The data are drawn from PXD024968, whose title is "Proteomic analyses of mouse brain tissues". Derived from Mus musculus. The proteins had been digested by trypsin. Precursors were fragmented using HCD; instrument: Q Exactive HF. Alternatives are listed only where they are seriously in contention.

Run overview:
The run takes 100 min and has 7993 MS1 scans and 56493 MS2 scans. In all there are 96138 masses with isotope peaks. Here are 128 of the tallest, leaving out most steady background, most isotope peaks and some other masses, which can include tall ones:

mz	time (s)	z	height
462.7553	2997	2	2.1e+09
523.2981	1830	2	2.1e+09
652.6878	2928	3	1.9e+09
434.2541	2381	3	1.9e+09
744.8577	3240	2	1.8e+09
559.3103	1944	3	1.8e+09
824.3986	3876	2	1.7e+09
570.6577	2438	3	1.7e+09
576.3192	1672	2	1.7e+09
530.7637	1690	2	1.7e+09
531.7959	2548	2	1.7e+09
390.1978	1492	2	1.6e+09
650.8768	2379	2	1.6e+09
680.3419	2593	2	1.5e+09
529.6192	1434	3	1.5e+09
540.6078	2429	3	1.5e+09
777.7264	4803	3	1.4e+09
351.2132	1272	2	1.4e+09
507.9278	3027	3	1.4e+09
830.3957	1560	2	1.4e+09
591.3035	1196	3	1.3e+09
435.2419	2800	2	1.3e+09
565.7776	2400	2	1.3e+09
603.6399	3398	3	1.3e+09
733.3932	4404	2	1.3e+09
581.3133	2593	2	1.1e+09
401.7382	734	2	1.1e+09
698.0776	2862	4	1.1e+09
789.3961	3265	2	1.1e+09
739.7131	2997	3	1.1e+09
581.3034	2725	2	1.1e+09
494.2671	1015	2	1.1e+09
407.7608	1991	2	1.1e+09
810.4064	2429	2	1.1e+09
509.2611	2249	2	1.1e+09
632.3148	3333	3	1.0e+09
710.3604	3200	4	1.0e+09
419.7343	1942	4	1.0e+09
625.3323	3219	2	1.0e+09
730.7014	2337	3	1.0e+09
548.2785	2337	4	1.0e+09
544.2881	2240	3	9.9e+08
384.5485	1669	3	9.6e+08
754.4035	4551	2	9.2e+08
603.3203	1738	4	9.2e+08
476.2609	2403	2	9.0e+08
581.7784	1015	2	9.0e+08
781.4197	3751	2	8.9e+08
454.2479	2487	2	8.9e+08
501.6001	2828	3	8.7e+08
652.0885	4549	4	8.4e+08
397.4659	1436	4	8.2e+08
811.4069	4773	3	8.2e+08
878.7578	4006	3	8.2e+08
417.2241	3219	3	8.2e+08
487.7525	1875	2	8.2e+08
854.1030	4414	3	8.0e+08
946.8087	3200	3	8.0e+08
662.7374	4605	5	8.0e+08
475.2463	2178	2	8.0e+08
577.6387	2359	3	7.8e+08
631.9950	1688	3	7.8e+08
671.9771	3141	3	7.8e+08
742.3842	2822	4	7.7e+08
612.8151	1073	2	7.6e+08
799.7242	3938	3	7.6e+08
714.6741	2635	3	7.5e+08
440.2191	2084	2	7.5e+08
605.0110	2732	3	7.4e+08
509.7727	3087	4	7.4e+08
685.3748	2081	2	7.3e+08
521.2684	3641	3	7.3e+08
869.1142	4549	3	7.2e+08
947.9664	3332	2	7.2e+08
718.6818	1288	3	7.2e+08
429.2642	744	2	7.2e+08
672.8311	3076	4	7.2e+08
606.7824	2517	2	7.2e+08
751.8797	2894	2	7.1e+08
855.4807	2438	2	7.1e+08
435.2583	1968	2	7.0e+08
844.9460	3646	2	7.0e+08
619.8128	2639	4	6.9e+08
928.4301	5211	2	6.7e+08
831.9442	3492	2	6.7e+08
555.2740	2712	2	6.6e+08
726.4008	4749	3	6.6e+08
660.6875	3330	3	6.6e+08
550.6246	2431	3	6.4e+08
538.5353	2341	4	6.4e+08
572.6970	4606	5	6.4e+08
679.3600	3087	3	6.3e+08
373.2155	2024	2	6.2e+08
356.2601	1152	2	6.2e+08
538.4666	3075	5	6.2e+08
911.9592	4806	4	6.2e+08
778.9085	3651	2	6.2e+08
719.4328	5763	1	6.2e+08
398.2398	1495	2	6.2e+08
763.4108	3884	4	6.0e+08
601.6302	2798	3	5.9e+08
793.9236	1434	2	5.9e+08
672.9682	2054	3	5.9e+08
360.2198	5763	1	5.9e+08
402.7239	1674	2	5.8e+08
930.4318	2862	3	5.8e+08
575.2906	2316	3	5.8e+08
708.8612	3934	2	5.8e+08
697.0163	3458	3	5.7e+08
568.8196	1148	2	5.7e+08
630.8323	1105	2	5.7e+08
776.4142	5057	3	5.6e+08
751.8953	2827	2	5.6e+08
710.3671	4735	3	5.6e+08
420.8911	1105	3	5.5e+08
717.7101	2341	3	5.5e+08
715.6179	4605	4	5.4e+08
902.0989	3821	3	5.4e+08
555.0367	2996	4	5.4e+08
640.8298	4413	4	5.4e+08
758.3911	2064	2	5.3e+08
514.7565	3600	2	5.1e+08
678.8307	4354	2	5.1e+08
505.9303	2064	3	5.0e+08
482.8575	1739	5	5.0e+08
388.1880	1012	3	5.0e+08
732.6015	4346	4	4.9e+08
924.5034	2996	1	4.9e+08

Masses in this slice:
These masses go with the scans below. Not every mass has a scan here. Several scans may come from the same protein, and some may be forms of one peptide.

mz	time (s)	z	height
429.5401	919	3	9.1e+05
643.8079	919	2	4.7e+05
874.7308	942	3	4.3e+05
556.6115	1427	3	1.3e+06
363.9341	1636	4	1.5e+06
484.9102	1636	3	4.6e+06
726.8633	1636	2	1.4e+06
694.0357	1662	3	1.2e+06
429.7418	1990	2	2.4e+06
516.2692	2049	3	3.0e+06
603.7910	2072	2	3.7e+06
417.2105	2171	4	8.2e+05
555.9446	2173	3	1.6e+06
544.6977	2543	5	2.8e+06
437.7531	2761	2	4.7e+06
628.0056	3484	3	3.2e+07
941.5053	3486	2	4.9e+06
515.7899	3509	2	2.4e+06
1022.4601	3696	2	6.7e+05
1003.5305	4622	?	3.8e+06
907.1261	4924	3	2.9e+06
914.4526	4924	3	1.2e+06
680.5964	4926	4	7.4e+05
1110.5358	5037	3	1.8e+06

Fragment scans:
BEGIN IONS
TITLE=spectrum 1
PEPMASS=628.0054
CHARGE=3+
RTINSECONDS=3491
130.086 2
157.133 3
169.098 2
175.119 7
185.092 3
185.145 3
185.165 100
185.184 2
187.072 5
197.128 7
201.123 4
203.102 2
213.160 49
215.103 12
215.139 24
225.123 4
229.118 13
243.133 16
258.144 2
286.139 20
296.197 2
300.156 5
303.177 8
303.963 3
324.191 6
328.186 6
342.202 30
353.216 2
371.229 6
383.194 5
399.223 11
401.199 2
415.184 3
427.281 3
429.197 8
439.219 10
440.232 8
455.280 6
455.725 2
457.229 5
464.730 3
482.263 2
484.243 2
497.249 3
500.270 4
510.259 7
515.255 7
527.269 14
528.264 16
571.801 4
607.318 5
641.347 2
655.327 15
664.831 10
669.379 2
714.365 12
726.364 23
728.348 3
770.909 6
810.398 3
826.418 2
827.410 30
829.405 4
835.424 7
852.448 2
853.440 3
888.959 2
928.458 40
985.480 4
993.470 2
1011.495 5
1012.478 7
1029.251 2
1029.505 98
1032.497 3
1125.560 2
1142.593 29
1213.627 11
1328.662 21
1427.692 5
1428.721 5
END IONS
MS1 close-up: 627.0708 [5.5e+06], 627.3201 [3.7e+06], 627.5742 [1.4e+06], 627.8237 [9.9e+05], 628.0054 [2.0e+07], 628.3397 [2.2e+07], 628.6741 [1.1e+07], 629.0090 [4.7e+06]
Candidates:
#1 IVEIVDAITTTAQSHQR (99%)
From: ATP-dependent 6-phosphofructokinase, muscle type (Pfkm, P47857)
Peak labels:
185.17 a2
1029.51 y9
213.16 b2
928.46 y8
827.41 y7
342.20 b3
1142.59 y10
215.14 internal IT
726.36 y6
1328.66 y12
286.14 internal VDA
243.13 internal EI
655.33 y5
527.27 y4
229.12 internal VE
215.10 internal VD
714.37 y13 2+
399.22 internal IVDA
1213.63 y11
664.83 y12 2+
303.18 y2
440.23 y3
1012.48 y9-NH3
175.12 y1
835.42 y15 2+
197.13 internal IT-H2O
515.26 y9 2+
324.19 b3-H2O
328.19 internal IVD
770.91 y14 2+
607.32 y11 2+
457.23 internal EIVD
300.16 internal DAI
187.07 internal DA
1011.50 y9-H2O
201.12 internal VE-CO
225.12 internal EI-H2O
571.80 y10 2+
464.73 y8 2+
185.09 internal TT-H2O
1125.56 y10-NH3
826.42 y15-H2O 2+
203.10 internal TT
669.38 b6
455.73 y8-H2O 2+

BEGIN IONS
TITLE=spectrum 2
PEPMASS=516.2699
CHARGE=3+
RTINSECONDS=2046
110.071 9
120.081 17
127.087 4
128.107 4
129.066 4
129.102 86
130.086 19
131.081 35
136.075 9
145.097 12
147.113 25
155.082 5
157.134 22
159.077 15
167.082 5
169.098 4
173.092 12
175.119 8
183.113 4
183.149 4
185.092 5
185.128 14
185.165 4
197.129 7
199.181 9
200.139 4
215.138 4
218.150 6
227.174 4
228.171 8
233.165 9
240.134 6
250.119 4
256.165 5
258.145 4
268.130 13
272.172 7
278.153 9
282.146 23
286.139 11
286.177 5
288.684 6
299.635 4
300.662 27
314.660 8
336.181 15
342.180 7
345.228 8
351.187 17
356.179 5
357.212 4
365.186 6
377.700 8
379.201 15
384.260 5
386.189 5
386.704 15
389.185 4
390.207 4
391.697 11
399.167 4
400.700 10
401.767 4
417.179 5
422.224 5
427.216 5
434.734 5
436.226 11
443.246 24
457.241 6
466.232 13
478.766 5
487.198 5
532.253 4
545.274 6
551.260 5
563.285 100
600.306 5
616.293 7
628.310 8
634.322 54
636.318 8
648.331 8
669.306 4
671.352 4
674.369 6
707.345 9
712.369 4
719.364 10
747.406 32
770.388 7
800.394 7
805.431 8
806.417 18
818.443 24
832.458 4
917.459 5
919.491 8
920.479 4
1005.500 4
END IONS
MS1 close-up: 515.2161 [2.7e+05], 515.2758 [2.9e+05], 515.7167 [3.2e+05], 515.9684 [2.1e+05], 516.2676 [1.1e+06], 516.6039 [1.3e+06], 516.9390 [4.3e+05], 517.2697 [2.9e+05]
Candidates:
#1 KFQPQGNIMGEVAK (80%)
From: Solute carrier family 15 member 1 (Slc15a1, Q3UWE2), if the peptide is right
Peak labels:
563.29 y11-H2O 2+
129.10 y1-H2O
634.32 y6
747.41 y7
147.11 y1
130.09 y1-NH3
120.08 imm(F)
268.13 internal GEV-H2O
286.14 internal GEV
391.70 b7-H2O 2+
400.70 b7 2+
636.32 y12 2+
800.39 b7
457.24 b8 2+
218.15 y2
422.22 y8-H2O 2+
417.18 internal MGEV
200.14 y2-H2O

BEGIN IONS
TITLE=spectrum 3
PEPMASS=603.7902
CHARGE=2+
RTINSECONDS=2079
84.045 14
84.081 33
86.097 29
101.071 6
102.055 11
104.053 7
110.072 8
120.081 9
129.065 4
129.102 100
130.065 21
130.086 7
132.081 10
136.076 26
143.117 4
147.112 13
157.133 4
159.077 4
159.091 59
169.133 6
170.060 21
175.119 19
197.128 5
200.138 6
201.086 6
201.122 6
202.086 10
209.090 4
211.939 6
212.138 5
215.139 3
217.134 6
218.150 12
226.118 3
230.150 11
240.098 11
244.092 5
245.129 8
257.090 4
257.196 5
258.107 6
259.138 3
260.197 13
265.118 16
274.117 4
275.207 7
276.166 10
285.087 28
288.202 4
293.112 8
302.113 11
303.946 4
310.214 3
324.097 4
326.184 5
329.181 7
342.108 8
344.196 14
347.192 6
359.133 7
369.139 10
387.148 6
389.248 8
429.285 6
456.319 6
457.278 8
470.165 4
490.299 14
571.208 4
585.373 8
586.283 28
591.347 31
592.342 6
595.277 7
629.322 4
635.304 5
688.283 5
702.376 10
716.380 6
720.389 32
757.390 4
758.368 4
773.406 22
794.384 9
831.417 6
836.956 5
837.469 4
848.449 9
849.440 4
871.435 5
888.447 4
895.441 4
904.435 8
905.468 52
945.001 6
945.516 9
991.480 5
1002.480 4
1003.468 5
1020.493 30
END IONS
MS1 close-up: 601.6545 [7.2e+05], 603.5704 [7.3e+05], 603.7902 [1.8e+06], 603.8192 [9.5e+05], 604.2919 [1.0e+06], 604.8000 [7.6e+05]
Candidates:
#1 WN[+0.9840]GQETTLTR (99%)
From: Fatty acid-binding protein, heart (Fabp3, P11404)
Peak labels:
159.09 imm(W)
905.47 y8
720.39 y6
591.35 y5
1020.49 y9
86.10 imm(L/I)
285.09 b2-NH3
175.12 y1
490.30 y4
84.05 imm(E-H2O)
102.06 imm(E)
302.11 b2
702.38 y6-H2O
276.17 y2
848.45 y7
342.11 b3-NH3
389.25 y3
595.28 p-NH3 2+
359.13 b3
831.42 y7-NH3
101.07 imm(Q)
1003.47 y9-NH3
470.17 b4-NH3
888.45 y8-NH3
1002.48 y9-H2O
274.12 a2
259.14 y2-NH3

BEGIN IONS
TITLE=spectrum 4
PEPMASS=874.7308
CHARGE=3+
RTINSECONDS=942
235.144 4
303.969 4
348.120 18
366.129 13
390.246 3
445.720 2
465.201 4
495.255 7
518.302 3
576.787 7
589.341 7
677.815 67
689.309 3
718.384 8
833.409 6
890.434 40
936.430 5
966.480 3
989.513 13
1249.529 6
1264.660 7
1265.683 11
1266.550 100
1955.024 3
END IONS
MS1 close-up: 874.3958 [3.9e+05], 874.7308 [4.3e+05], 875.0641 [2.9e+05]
Candidates: no confident match

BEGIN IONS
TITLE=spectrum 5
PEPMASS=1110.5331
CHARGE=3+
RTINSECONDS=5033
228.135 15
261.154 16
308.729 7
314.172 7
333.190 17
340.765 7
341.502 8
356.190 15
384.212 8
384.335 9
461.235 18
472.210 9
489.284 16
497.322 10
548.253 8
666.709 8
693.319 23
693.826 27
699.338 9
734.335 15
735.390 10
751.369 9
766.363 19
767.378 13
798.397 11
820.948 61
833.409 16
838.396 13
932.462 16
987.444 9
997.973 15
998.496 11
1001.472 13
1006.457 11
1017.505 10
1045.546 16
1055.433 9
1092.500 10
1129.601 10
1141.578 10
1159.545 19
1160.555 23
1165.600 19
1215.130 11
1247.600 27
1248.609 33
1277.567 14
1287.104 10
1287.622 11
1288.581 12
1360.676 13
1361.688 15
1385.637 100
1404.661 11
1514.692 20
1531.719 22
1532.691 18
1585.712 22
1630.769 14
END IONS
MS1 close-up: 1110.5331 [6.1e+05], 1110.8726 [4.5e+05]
Candidates:
#1 NINEDIVKVDFEDVIAEPEGTYSFDGVWK picked at isotope +1 (99%)
From: Caveolin-3 (Cav3, P51637)
Peak labels:
1385.64 y12
693.83 y12 2+ 13C
693.32 y12 2+
1160.56 y10 13C
1531.72 b13
1585.71 y14
1514.69 y13
766.36 b13 2+
1159.55 y10
333.19 y2
489.28 y4
228.14 b2
1630.77 b14
1001.47 y8
838.40 y7
1288.58 y11
798.40 b7
751.37 y6
699.34 b6
314.17 internal IAE

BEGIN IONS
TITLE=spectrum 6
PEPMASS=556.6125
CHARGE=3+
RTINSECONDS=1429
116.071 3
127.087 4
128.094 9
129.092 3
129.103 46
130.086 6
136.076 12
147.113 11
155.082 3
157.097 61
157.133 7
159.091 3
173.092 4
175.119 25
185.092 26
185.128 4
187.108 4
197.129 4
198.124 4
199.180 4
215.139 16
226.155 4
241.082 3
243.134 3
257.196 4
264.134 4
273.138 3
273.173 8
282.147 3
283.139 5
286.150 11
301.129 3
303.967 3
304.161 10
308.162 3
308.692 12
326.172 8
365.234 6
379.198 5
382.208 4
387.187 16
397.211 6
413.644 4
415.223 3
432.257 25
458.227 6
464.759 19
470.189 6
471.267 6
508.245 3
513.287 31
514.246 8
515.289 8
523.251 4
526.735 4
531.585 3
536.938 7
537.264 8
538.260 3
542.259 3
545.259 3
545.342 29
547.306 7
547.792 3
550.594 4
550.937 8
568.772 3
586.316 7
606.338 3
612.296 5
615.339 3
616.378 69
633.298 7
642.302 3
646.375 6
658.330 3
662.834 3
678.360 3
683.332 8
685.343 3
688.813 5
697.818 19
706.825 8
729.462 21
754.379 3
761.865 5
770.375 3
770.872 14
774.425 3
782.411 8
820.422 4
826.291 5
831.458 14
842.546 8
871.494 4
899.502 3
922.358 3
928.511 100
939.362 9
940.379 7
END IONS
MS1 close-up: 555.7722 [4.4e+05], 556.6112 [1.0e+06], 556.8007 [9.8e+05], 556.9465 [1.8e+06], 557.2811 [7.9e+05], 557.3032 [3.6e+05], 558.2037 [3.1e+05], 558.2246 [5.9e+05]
Candidates:
#1 LRQENMELAERLK with a calcium ion in place of two protons (+37.947 Da); the site is not settled (40%)
From: Alpha-taxilin (Txlna, Q6PAM1), if the peptide is right
Peak labels:
616.38 y5
129.10 y1-H2O
545.34 y4
729.46 y6
308.69 y5 2+
147.11 y1
939.36 b7
550.94 p-NH3 3+
514.25 y8 2+
273.17 y4 2+
365.23 y6 2+
130.09 y1-NH3
470.19 b7 2+
127.09 b2-NH3 2+
526.74 b8 2+

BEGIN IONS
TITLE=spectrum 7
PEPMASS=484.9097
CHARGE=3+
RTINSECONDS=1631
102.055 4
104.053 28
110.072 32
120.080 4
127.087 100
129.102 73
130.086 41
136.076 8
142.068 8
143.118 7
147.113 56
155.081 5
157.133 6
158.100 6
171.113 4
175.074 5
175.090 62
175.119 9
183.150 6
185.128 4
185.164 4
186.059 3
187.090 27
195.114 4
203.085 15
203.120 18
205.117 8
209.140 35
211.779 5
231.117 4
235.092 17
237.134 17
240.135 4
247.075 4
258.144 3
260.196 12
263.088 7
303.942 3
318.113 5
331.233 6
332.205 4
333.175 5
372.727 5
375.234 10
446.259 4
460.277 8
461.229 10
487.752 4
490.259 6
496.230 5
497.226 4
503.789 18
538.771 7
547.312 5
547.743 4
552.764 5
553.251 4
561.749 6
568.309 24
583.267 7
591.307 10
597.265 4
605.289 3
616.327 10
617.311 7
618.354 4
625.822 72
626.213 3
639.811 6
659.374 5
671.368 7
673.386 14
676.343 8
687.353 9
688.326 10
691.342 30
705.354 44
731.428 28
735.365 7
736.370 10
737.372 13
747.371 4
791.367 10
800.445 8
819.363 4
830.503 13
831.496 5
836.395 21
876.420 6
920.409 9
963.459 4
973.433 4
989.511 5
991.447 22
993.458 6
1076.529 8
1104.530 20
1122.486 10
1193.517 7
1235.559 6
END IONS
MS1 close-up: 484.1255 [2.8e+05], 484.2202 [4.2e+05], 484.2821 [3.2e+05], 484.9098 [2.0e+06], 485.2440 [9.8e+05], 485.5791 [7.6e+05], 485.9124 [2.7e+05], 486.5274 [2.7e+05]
Candidates:
#1 AMDEKRFDEAIK (99%)
From: ATP-dependent 6-phosphofructokinase, muscle type (Pfkm, P47857)
Peak labels:
129.10 y1-H2O
625.82 y10 2+
175.09 a2
147.11 y1
705.35 y6-NH3
130.09 y1-NH3
691.34 y11 2+
104.05 imm(M)
568.31 y9 2+
503.79 y8 2+
203.09 b2
260.20 y2
461.23 y11 3+
1122.49 b9
460.28 y4
617.31 y10-NH3 2+
1193.52 b10
561.75 b9 2+
331.23 y3
318.11 b3
597.27 b10 2+
102.06 imm(E)
120.08 imm(F)
497.23 b8 2+

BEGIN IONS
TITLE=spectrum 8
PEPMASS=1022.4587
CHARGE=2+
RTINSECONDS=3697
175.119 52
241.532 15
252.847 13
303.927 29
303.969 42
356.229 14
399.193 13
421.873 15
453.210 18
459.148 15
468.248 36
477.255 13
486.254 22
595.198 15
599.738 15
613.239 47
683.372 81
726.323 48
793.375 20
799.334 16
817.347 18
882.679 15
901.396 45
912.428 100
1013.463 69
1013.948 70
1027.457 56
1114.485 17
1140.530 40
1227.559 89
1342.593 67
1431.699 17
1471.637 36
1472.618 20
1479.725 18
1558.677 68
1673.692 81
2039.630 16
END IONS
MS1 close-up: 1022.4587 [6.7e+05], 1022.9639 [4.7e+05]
Candidates:
#1 ELKDSEDSLDSVLC[+57.0215]YDR (99%)
From: Kelch-like protein 40 (Klhl40, Q9D783)
Peak labels:
912.43 y7
1227.56 y10
1673.69 y14
1013.95 p-NH3 2+
1013.46 p-H2O 2+
1558.68 y13
1342.59 y11
1027.46 y8
175.12 y1
726.32 y5
613.24 y4
901.40 y15 2+
1140.53 y9
468.25 b4-H2O
1471.64 y12
486.25 b4
817.35 b7
453.21 y3
1114.49 b10-H2O
1431.70 b13
799.33 b7-H2O

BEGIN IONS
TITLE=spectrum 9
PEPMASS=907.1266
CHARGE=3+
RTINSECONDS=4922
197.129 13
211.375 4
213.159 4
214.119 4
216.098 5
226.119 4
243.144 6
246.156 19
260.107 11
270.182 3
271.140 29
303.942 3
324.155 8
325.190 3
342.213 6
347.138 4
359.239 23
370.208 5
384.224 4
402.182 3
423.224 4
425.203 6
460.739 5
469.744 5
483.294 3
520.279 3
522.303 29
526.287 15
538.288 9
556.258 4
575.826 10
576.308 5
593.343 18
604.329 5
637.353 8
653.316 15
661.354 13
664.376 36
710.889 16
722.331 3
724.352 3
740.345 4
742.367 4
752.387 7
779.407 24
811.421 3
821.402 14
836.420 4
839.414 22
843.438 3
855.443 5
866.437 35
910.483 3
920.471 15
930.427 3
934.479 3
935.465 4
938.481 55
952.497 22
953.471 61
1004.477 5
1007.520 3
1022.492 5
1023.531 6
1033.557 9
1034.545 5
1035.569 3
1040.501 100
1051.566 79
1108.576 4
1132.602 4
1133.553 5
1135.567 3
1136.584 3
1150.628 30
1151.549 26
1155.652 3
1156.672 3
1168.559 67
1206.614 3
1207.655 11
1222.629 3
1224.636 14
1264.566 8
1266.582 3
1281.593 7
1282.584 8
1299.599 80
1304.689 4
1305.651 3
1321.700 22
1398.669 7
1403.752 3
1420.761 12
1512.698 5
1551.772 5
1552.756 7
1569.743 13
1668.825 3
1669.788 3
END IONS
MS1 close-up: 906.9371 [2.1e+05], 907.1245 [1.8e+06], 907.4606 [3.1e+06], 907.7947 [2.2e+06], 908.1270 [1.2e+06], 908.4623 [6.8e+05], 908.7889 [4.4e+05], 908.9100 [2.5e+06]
Candidates:
#1 VPPETIDSVIVGNVMQSSSDAAYLAR (95%)
From: 3-ketoacyl-CoA thiolase, mitochondrial (Acaa2, Q8BWT1)
Peak labels:
1040.50 y10
1299.60 y12
1051.57 b10
1168.56 y11
953.47 y9
938.48 b9
664.38 y6
866.44 y8
1150.63 b11
271.14 internal VGN
522.30 y4
779.41 y7
359.24 y3
1321.70 b13
839.41 b8
246.16 y2
593.34 y5
920.47 b9-H2O
653.32 internal PPETID
821.40 b8-H2O
197.13 b2
1569.74 y15
1420.76 b14
260.11 internal MQ
1207.66 b12
538.29 internal PPETI
1033.56 b10-H2O
324.16 internal PPE
637.35 b6
1282.58 y12-NH3
1398.67 y13
752.39 b7
1281.59 y12-H2O
342.21 y3-NH3
425.20 internal PPET
1022.49 y10-H2O
1512.70 y14
216.10 internal QS
370.21 internal VGNV
576.31 y5-NH3
347.14 internal MQS
556.26 internal PETID
214.12 internal NV
213.16 internal VI
935.47 y9-H2O
423.22 b4
384.22 internal IVGN
811.42 a8
270.18 internal IVG
1403.75 b14-NH3
402.18 internal GNVM
910.48 a9

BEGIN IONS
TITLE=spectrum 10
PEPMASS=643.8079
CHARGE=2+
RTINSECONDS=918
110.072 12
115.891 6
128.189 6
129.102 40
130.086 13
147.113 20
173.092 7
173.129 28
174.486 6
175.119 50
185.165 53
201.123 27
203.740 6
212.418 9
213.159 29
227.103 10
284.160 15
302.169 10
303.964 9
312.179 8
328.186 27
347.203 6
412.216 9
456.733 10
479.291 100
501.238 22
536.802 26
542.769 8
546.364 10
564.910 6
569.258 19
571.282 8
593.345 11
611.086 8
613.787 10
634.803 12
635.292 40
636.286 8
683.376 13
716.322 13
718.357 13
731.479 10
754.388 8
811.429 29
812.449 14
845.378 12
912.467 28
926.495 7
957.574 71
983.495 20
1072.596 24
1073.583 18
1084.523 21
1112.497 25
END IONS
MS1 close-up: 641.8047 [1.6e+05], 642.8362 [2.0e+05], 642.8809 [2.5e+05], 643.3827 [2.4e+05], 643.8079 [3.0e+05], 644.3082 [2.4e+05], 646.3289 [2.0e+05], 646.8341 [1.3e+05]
Candidates:
#1 VGEREFPC[+57.0215]HR (99%)
From: Kelch-like protein 40 (Klhl40, Q9D783)
Peak labels:
175.12 y1
635.29 p-NH3 2+
129.10 a2
1112.50 b9
501.24 y7 2+
569.26 y4
716.32 y5
718.36 b6
110.07 imm(H)
634.80 p-H2O 2+
845.38 y6
312.18 y2
571.28 b5
Probably co-isolated: VLDPEGKGTIKK/2 at m/z 642.88, with y1 147.11, b2 213.16, b3 328.19, y5 546.36, y7 731.48, y9 957.57, y10 1072.60

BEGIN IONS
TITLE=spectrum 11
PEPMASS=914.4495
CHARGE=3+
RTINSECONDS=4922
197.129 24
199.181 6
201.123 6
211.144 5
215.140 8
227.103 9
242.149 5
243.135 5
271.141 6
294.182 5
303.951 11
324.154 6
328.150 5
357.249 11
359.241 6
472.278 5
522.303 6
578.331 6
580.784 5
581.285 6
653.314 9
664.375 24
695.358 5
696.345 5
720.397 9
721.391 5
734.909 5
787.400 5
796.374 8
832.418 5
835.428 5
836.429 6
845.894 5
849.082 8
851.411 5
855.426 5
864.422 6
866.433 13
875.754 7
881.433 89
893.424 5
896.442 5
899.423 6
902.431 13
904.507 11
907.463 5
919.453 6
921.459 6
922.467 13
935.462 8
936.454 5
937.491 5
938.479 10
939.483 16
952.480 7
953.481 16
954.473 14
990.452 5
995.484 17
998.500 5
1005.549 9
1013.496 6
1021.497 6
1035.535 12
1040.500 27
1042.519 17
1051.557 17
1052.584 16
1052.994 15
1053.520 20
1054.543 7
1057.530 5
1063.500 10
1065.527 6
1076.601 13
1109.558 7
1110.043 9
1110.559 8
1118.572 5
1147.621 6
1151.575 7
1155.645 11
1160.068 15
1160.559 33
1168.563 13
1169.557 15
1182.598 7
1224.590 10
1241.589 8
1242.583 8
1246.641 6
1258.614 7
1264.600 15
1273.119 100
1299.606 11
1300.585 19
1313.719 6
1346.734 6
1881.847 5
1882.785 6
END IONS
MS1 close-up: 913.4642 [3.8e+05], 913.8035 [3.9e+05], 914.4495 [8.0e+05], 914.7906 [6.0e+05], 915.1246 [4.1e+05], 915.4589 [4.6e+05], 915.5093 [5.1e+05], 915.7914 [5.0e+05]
Candidates: unknown

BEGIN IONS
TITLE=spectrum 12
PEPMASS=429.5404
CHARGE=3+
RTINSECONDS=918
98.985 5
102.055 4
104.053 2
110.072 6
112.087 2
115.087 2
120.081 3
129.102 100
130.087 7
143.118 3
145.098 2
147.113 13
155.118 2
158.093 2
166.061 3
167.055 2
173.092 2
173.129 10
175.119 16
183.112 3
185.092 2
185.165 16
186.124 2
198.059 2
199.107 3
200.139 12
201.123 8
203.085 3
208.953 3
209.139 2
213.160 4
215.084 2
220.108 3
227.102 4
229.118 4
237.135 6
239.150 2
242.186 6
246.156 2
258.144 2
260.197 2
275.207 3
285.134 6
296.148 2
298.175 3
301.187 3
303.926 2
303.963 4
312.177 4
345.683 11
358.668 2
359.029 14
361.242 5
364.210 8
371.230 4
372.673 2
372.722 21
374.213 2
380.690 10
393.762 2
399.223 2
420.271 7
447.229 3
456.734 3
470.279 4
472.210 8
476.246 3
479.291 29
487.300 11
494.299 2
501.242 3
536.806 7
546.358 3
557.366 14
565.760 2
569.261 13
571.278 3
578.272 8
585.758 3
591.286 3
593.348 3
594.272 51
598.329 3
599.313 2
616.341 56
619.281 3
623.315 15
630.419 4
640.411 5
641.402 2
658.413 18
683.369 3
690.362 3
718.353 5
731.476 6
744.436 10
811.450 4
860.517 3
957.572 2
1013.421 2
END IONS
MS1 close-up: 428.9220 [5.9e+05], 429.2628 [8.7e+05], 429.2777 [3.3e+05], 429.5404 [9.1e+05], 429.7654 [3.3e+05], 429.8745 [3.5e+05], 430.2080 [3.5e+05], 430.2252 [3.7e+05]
The same neutral mass as scan 10, in a different charge state and at about the same time. The peaks in common include that scan's b5, b6, y1, y2, y4 and y7 2+.
Candidates:
#1 VGEREFPC[+57.0215]HR (99%)
From: Kelch-like protein 40 (Klhl40, Q9D783)
Peak labels:
129.10 a2
594.27 y9 2+
175.12 y1
569.26 y4
472.21 y3
285.13 y4 2+
110.07 imm(H)
718.35 b6
312.18 y2
102.06 imm(E)
571.28 b5
585.76 y9-NH3 2+
120.08 imm(F)
501.24 y7 2+
565.76 y8 2+
258.14 a3
158.09 y1-NH3
358.67 y5 2+
112.09 imm(R-NH3)
Probably co-isolated: VLDPEGKGTIKK/3 at m/z 428.92, with y1 147.11, b2 213.16, y2 275.21, y5 546.36, y7 731.48, y8 860.52, y9 957.57

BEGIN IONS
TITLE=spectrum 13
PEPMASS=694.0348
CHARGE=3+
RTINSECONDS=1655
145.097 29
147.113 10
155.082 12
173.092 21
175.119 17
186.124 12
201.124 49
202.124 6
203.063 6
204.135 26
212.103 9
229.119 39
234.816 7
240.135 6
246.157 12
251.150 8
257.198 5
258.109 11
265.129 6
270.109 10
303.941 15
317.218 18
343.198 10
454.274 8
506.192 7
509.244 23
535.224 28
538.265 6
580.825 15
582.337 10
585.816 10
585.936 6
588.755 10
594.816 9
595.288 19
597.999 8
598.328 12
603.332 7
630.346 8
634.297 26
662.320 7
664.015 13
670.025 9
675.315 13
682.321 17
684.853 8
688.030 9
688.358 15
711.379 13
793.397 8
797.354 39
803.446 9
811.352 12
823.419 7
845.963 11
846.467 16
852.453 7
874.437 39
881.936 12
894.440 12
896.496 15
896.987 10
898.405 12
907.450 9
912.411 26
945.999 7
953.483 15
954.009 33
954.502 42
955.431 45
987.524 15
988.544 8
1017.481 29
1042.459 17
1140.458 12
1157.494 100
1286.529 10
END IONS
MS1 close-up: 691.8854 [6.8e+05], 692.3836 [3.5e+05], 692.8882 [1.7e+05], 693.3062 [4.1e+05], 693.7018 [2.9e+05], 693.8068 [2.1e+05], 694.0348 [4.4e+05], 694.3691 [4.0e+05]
Candidates: none found

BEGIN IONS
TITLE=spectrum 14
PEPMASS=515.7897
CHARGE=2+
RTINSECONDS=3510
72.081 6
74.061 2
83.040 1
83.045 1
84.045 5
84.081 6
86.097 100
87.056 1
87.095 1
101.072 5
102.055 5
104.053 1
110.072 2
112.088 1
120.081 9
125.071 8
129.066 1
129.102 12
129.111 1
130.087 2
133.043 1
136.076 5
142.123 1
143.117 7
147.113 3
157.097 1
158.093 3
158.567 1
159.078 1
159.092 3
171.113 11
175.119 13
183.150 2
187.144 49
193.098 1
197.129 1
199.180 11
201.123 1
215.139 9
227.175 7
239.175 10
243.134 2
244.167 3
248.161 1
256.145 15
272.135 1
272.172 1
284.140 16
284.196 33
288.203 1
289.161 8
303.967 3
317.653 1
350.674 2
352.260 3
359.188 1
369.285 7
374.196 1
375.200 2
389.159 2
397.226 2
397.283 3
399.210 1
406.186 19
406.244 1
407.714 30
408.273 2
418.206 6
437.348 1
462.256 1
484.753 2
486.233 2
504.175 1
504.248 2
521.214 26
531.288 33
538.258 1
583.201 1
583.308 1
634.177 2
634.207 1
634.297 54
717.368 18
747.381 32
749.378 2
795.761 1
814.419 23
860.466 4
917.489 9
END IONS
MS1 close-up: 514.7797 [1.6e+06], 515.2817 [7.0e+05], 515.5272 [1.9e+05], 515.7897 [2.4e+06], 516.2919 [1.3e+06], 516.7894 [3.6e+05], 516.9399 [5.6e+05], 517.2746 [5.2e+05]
Candidates:
#1 LGLLLDC[+57.0215]AR (99%)
From: Kelch-like protein 40 (Klhl40, Q9D783)
Peak labels:
86.10 imm(L/I)
634.30 y5
284.20 b3
747.38 y6
521.21 y4
406.19 y3
175.12 y1
171.11 b2
199.18 internal LL-CO
917.49 y8
143.12 a2
227.18 internal LL
369.29 a4
860.47 y7
397.28 b4
158.09 y1-NH3
389.16 y3-NH3
112.09 imm(R-NH3)
133.04 imm(C(cam))
374.20 y6 2+
317.65 y5 2+
Probably co-isolated: TIPWLENR/2 at m/z 514.78, with b2 215.14, y2 289.16, y3 418.21, y4 531.29, y5 717.37, y6 814.42

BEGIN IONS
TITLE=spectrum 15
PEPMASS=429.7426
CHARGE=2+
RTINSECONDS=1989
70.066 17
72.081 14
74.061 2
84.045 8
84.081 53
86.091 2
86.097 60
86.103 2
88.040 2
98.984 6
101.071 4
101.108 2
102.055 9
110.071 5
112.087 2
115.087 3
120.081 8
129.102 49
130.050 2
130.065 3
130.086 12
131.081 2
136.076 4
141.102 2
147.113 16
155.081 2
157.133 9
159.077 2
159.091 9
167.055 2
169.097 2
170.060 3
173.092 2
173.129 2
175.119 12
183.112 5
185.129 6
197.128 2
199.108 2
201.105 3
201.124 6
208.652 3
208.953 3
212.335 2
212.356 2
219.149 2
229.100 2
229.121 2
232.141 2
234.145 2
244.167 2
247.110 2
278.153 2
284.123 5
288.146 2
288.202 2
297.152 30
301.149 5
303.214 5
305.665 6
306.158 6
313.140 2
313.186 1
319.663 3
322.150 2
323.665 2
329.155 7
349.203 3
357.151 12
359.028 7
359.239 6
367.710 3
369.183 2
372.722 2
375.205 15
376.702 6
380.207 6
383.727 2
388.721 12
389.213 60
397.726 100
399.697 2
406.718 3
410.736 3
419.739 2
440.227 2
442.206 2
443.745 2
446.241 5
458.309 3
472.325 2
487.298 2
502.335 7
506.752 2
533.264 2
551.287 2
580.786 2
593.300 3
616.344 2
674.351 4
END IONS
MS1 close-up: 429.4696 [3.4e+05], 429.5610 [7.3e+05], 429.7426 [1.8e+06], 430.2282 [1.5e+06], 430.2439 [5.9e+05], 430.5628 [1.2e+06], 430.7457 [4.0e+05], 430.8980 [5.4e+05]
Candidates:
#1 KNEQALR (85%)
From: Coiled-coil domain-containing protein 125 (Ccdc125, Q5U465)
Peak labels:
86.10 imm(L/I)
84.08 imm(K-NH3)
175.12 y1
102.06 imm(E)
84.05 imm(E-H2O)
359.24 y3
101.07 imm(Q)
616.34 y5
101.11 a1
288.20 y2
112.09 imm(R-NH3)
487.30 y4
Probably co-isolated: KGDWKDLAPMK/3 at m/z 430.23, with y1 147.11, y2 278.15, b3 301.15, y3 375.21, y4 446.24, y6 674.35

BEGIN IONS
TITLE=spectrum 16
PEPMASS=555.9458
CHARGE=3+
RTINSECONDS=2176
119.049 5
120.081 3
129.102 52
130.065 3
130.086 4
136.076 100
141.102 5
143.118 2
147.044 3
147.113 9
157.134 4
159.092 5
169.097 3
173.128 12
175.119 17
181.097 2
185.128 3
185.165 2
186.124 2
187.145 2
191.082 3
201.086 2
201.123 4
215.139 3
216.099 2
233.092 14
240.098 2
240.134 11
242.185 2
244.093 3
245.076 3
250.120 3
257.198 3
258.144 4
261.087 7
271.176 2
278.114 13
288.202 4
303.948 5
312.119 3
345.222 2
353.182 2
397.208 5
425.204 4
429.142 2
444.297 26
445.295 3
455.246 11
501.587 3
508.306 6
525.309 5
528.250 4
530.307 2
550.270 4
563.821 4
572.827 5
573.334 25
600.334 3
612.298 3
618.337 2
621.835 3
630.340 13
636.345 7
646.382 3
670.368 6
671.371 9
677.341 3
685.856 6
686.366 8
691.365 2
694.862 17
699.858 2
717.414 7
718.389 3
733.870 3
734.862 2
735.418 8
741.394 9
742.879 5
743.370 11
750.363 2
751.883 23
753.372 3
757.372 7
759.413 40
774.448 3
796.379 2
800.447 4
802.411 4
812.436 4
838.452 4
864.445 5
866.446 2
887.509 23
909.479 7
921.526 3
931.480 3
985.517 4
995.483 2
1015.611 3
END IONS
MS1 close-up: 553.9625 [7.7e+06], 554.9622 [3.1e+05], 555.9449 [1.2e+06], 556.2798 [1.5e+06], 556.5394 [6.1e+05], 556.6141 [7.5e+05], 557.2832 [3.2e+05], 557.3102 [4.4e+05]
Candidates:
#1 YNEDEKKWEGVLR (99%)
From: Kelch-like protein 40 (Klhl40, Q9D783)
Peak labels:
136.08 imm(Y)
759.41 y6
444.30 y4
573.33 y5
751.88 y12 2+
887.51 y7
175.12 y1
694.86 y11 2+
278.11 b2
630.34 y10 2+
743.37 y12-NH3 2+
240.13 internal EK-H2O
261.09 b2-NH3
508.31 y8 2+
685.86 y11-H2O 2+
742.88 y12-H2O 2+
159.09 imm(W)
572.83 y9 2+
288.20 y2
563.82 y9-H2O 2+
550.27 p-NH3 3+
258.14 internal EK
257.20 internal KK
250.12 a2
501.59 y12 3+
245.08 internal ED
1015.61 y8
244.09 internal NE
271.18 y2-NH3
216.10 internal NE-CO
Probably co-isolated: KAITDAAMM[+15.9949]AEELKK/3 at m/z 555.96, with y1 147.11, b6 600.33, b7 671.37, y6 717.41, b8 802.41, y7 864.45, y8 995.48

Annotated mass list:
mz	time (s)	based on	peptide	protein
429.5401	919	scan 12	VGEREFPC[+57.0215]HR	Klhl40
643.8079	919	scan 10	VGEREFPC[+57.0215]HR	Klhl40
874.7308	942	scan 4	unlabelled	-
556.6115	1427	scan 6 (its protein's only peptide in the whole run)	LRQENMELAERLK with a calcium ion in place of two protons (+37.947 Da); the site is not settled (only a guess)	Txlna, if the peptide is right (rests on one peptide)
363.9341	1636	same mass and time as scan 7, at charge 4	AMDEKRFDEAIK	Pfkm
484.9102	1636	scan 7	AMDEKRFDEAIK	Pfkm
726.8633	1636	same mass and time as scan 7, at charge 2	AMDEKRFDEAIK	Pfkm
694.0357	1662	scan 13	unlabelled	-
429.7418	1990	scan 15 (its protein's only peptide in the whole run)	KNEQALR	Ccdc125 (rests on one peptide)
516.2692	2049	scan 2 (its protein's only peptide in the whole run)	KFQPQGNIMGEVAK (uncertain)	Slc15a1, if the peptide is right (rests on one peptide)
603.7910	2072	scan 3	WN[+0.9840]GQETTLTR	Fabp3
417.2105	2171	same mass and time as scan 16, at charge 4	YNEDEKKWEGVLR	Klhl40
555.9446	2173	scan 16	YNEDEKKWEGVLR	Klhl40
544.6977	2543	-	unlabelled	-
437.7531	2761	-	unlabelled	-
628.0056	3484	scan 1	IVEIVDAITTTAQSHQR	Pfkm
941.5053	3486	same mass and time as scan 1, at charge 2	IVEIVDAITTTAQSHQR	Pfkm
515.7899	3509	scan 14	LGLLLDC[+57.0215]AR	Klhl40
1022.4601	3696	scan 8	ELKDSEDSLDSVLC[+57.0215]YDR	Klhl40
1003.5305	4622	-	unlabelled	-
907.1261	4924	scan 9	VPPETIDSVIVGNVMQSSSDAAYLAR	Acaa2
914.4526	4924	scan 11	unlabelled	-
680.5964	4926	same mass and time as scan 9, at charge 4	VPPETIDSVIVGNVMQSSSDAAYLAR	Acaa2
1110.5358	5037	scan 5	NINEDIVKVDFEDVIAEPEGTYSFDGVWK picked at isotope +1	Cav3

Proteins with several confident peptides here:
- Scans 1 and 7: 2 peptides of ATP-dependent 6-phosphofructokinase, muscle type (Pfkm, P47857). These scans cover residues 185-201 and 361-372 of its 780 residues.
- Scans 8, 10, 12, 14 and 16: 4 peptides of Kelch-like protein 40 (Klhl40, Q9D783). These scans cover residues 39-48, 139-147, 421-437 and 586-598 of its 621 residues.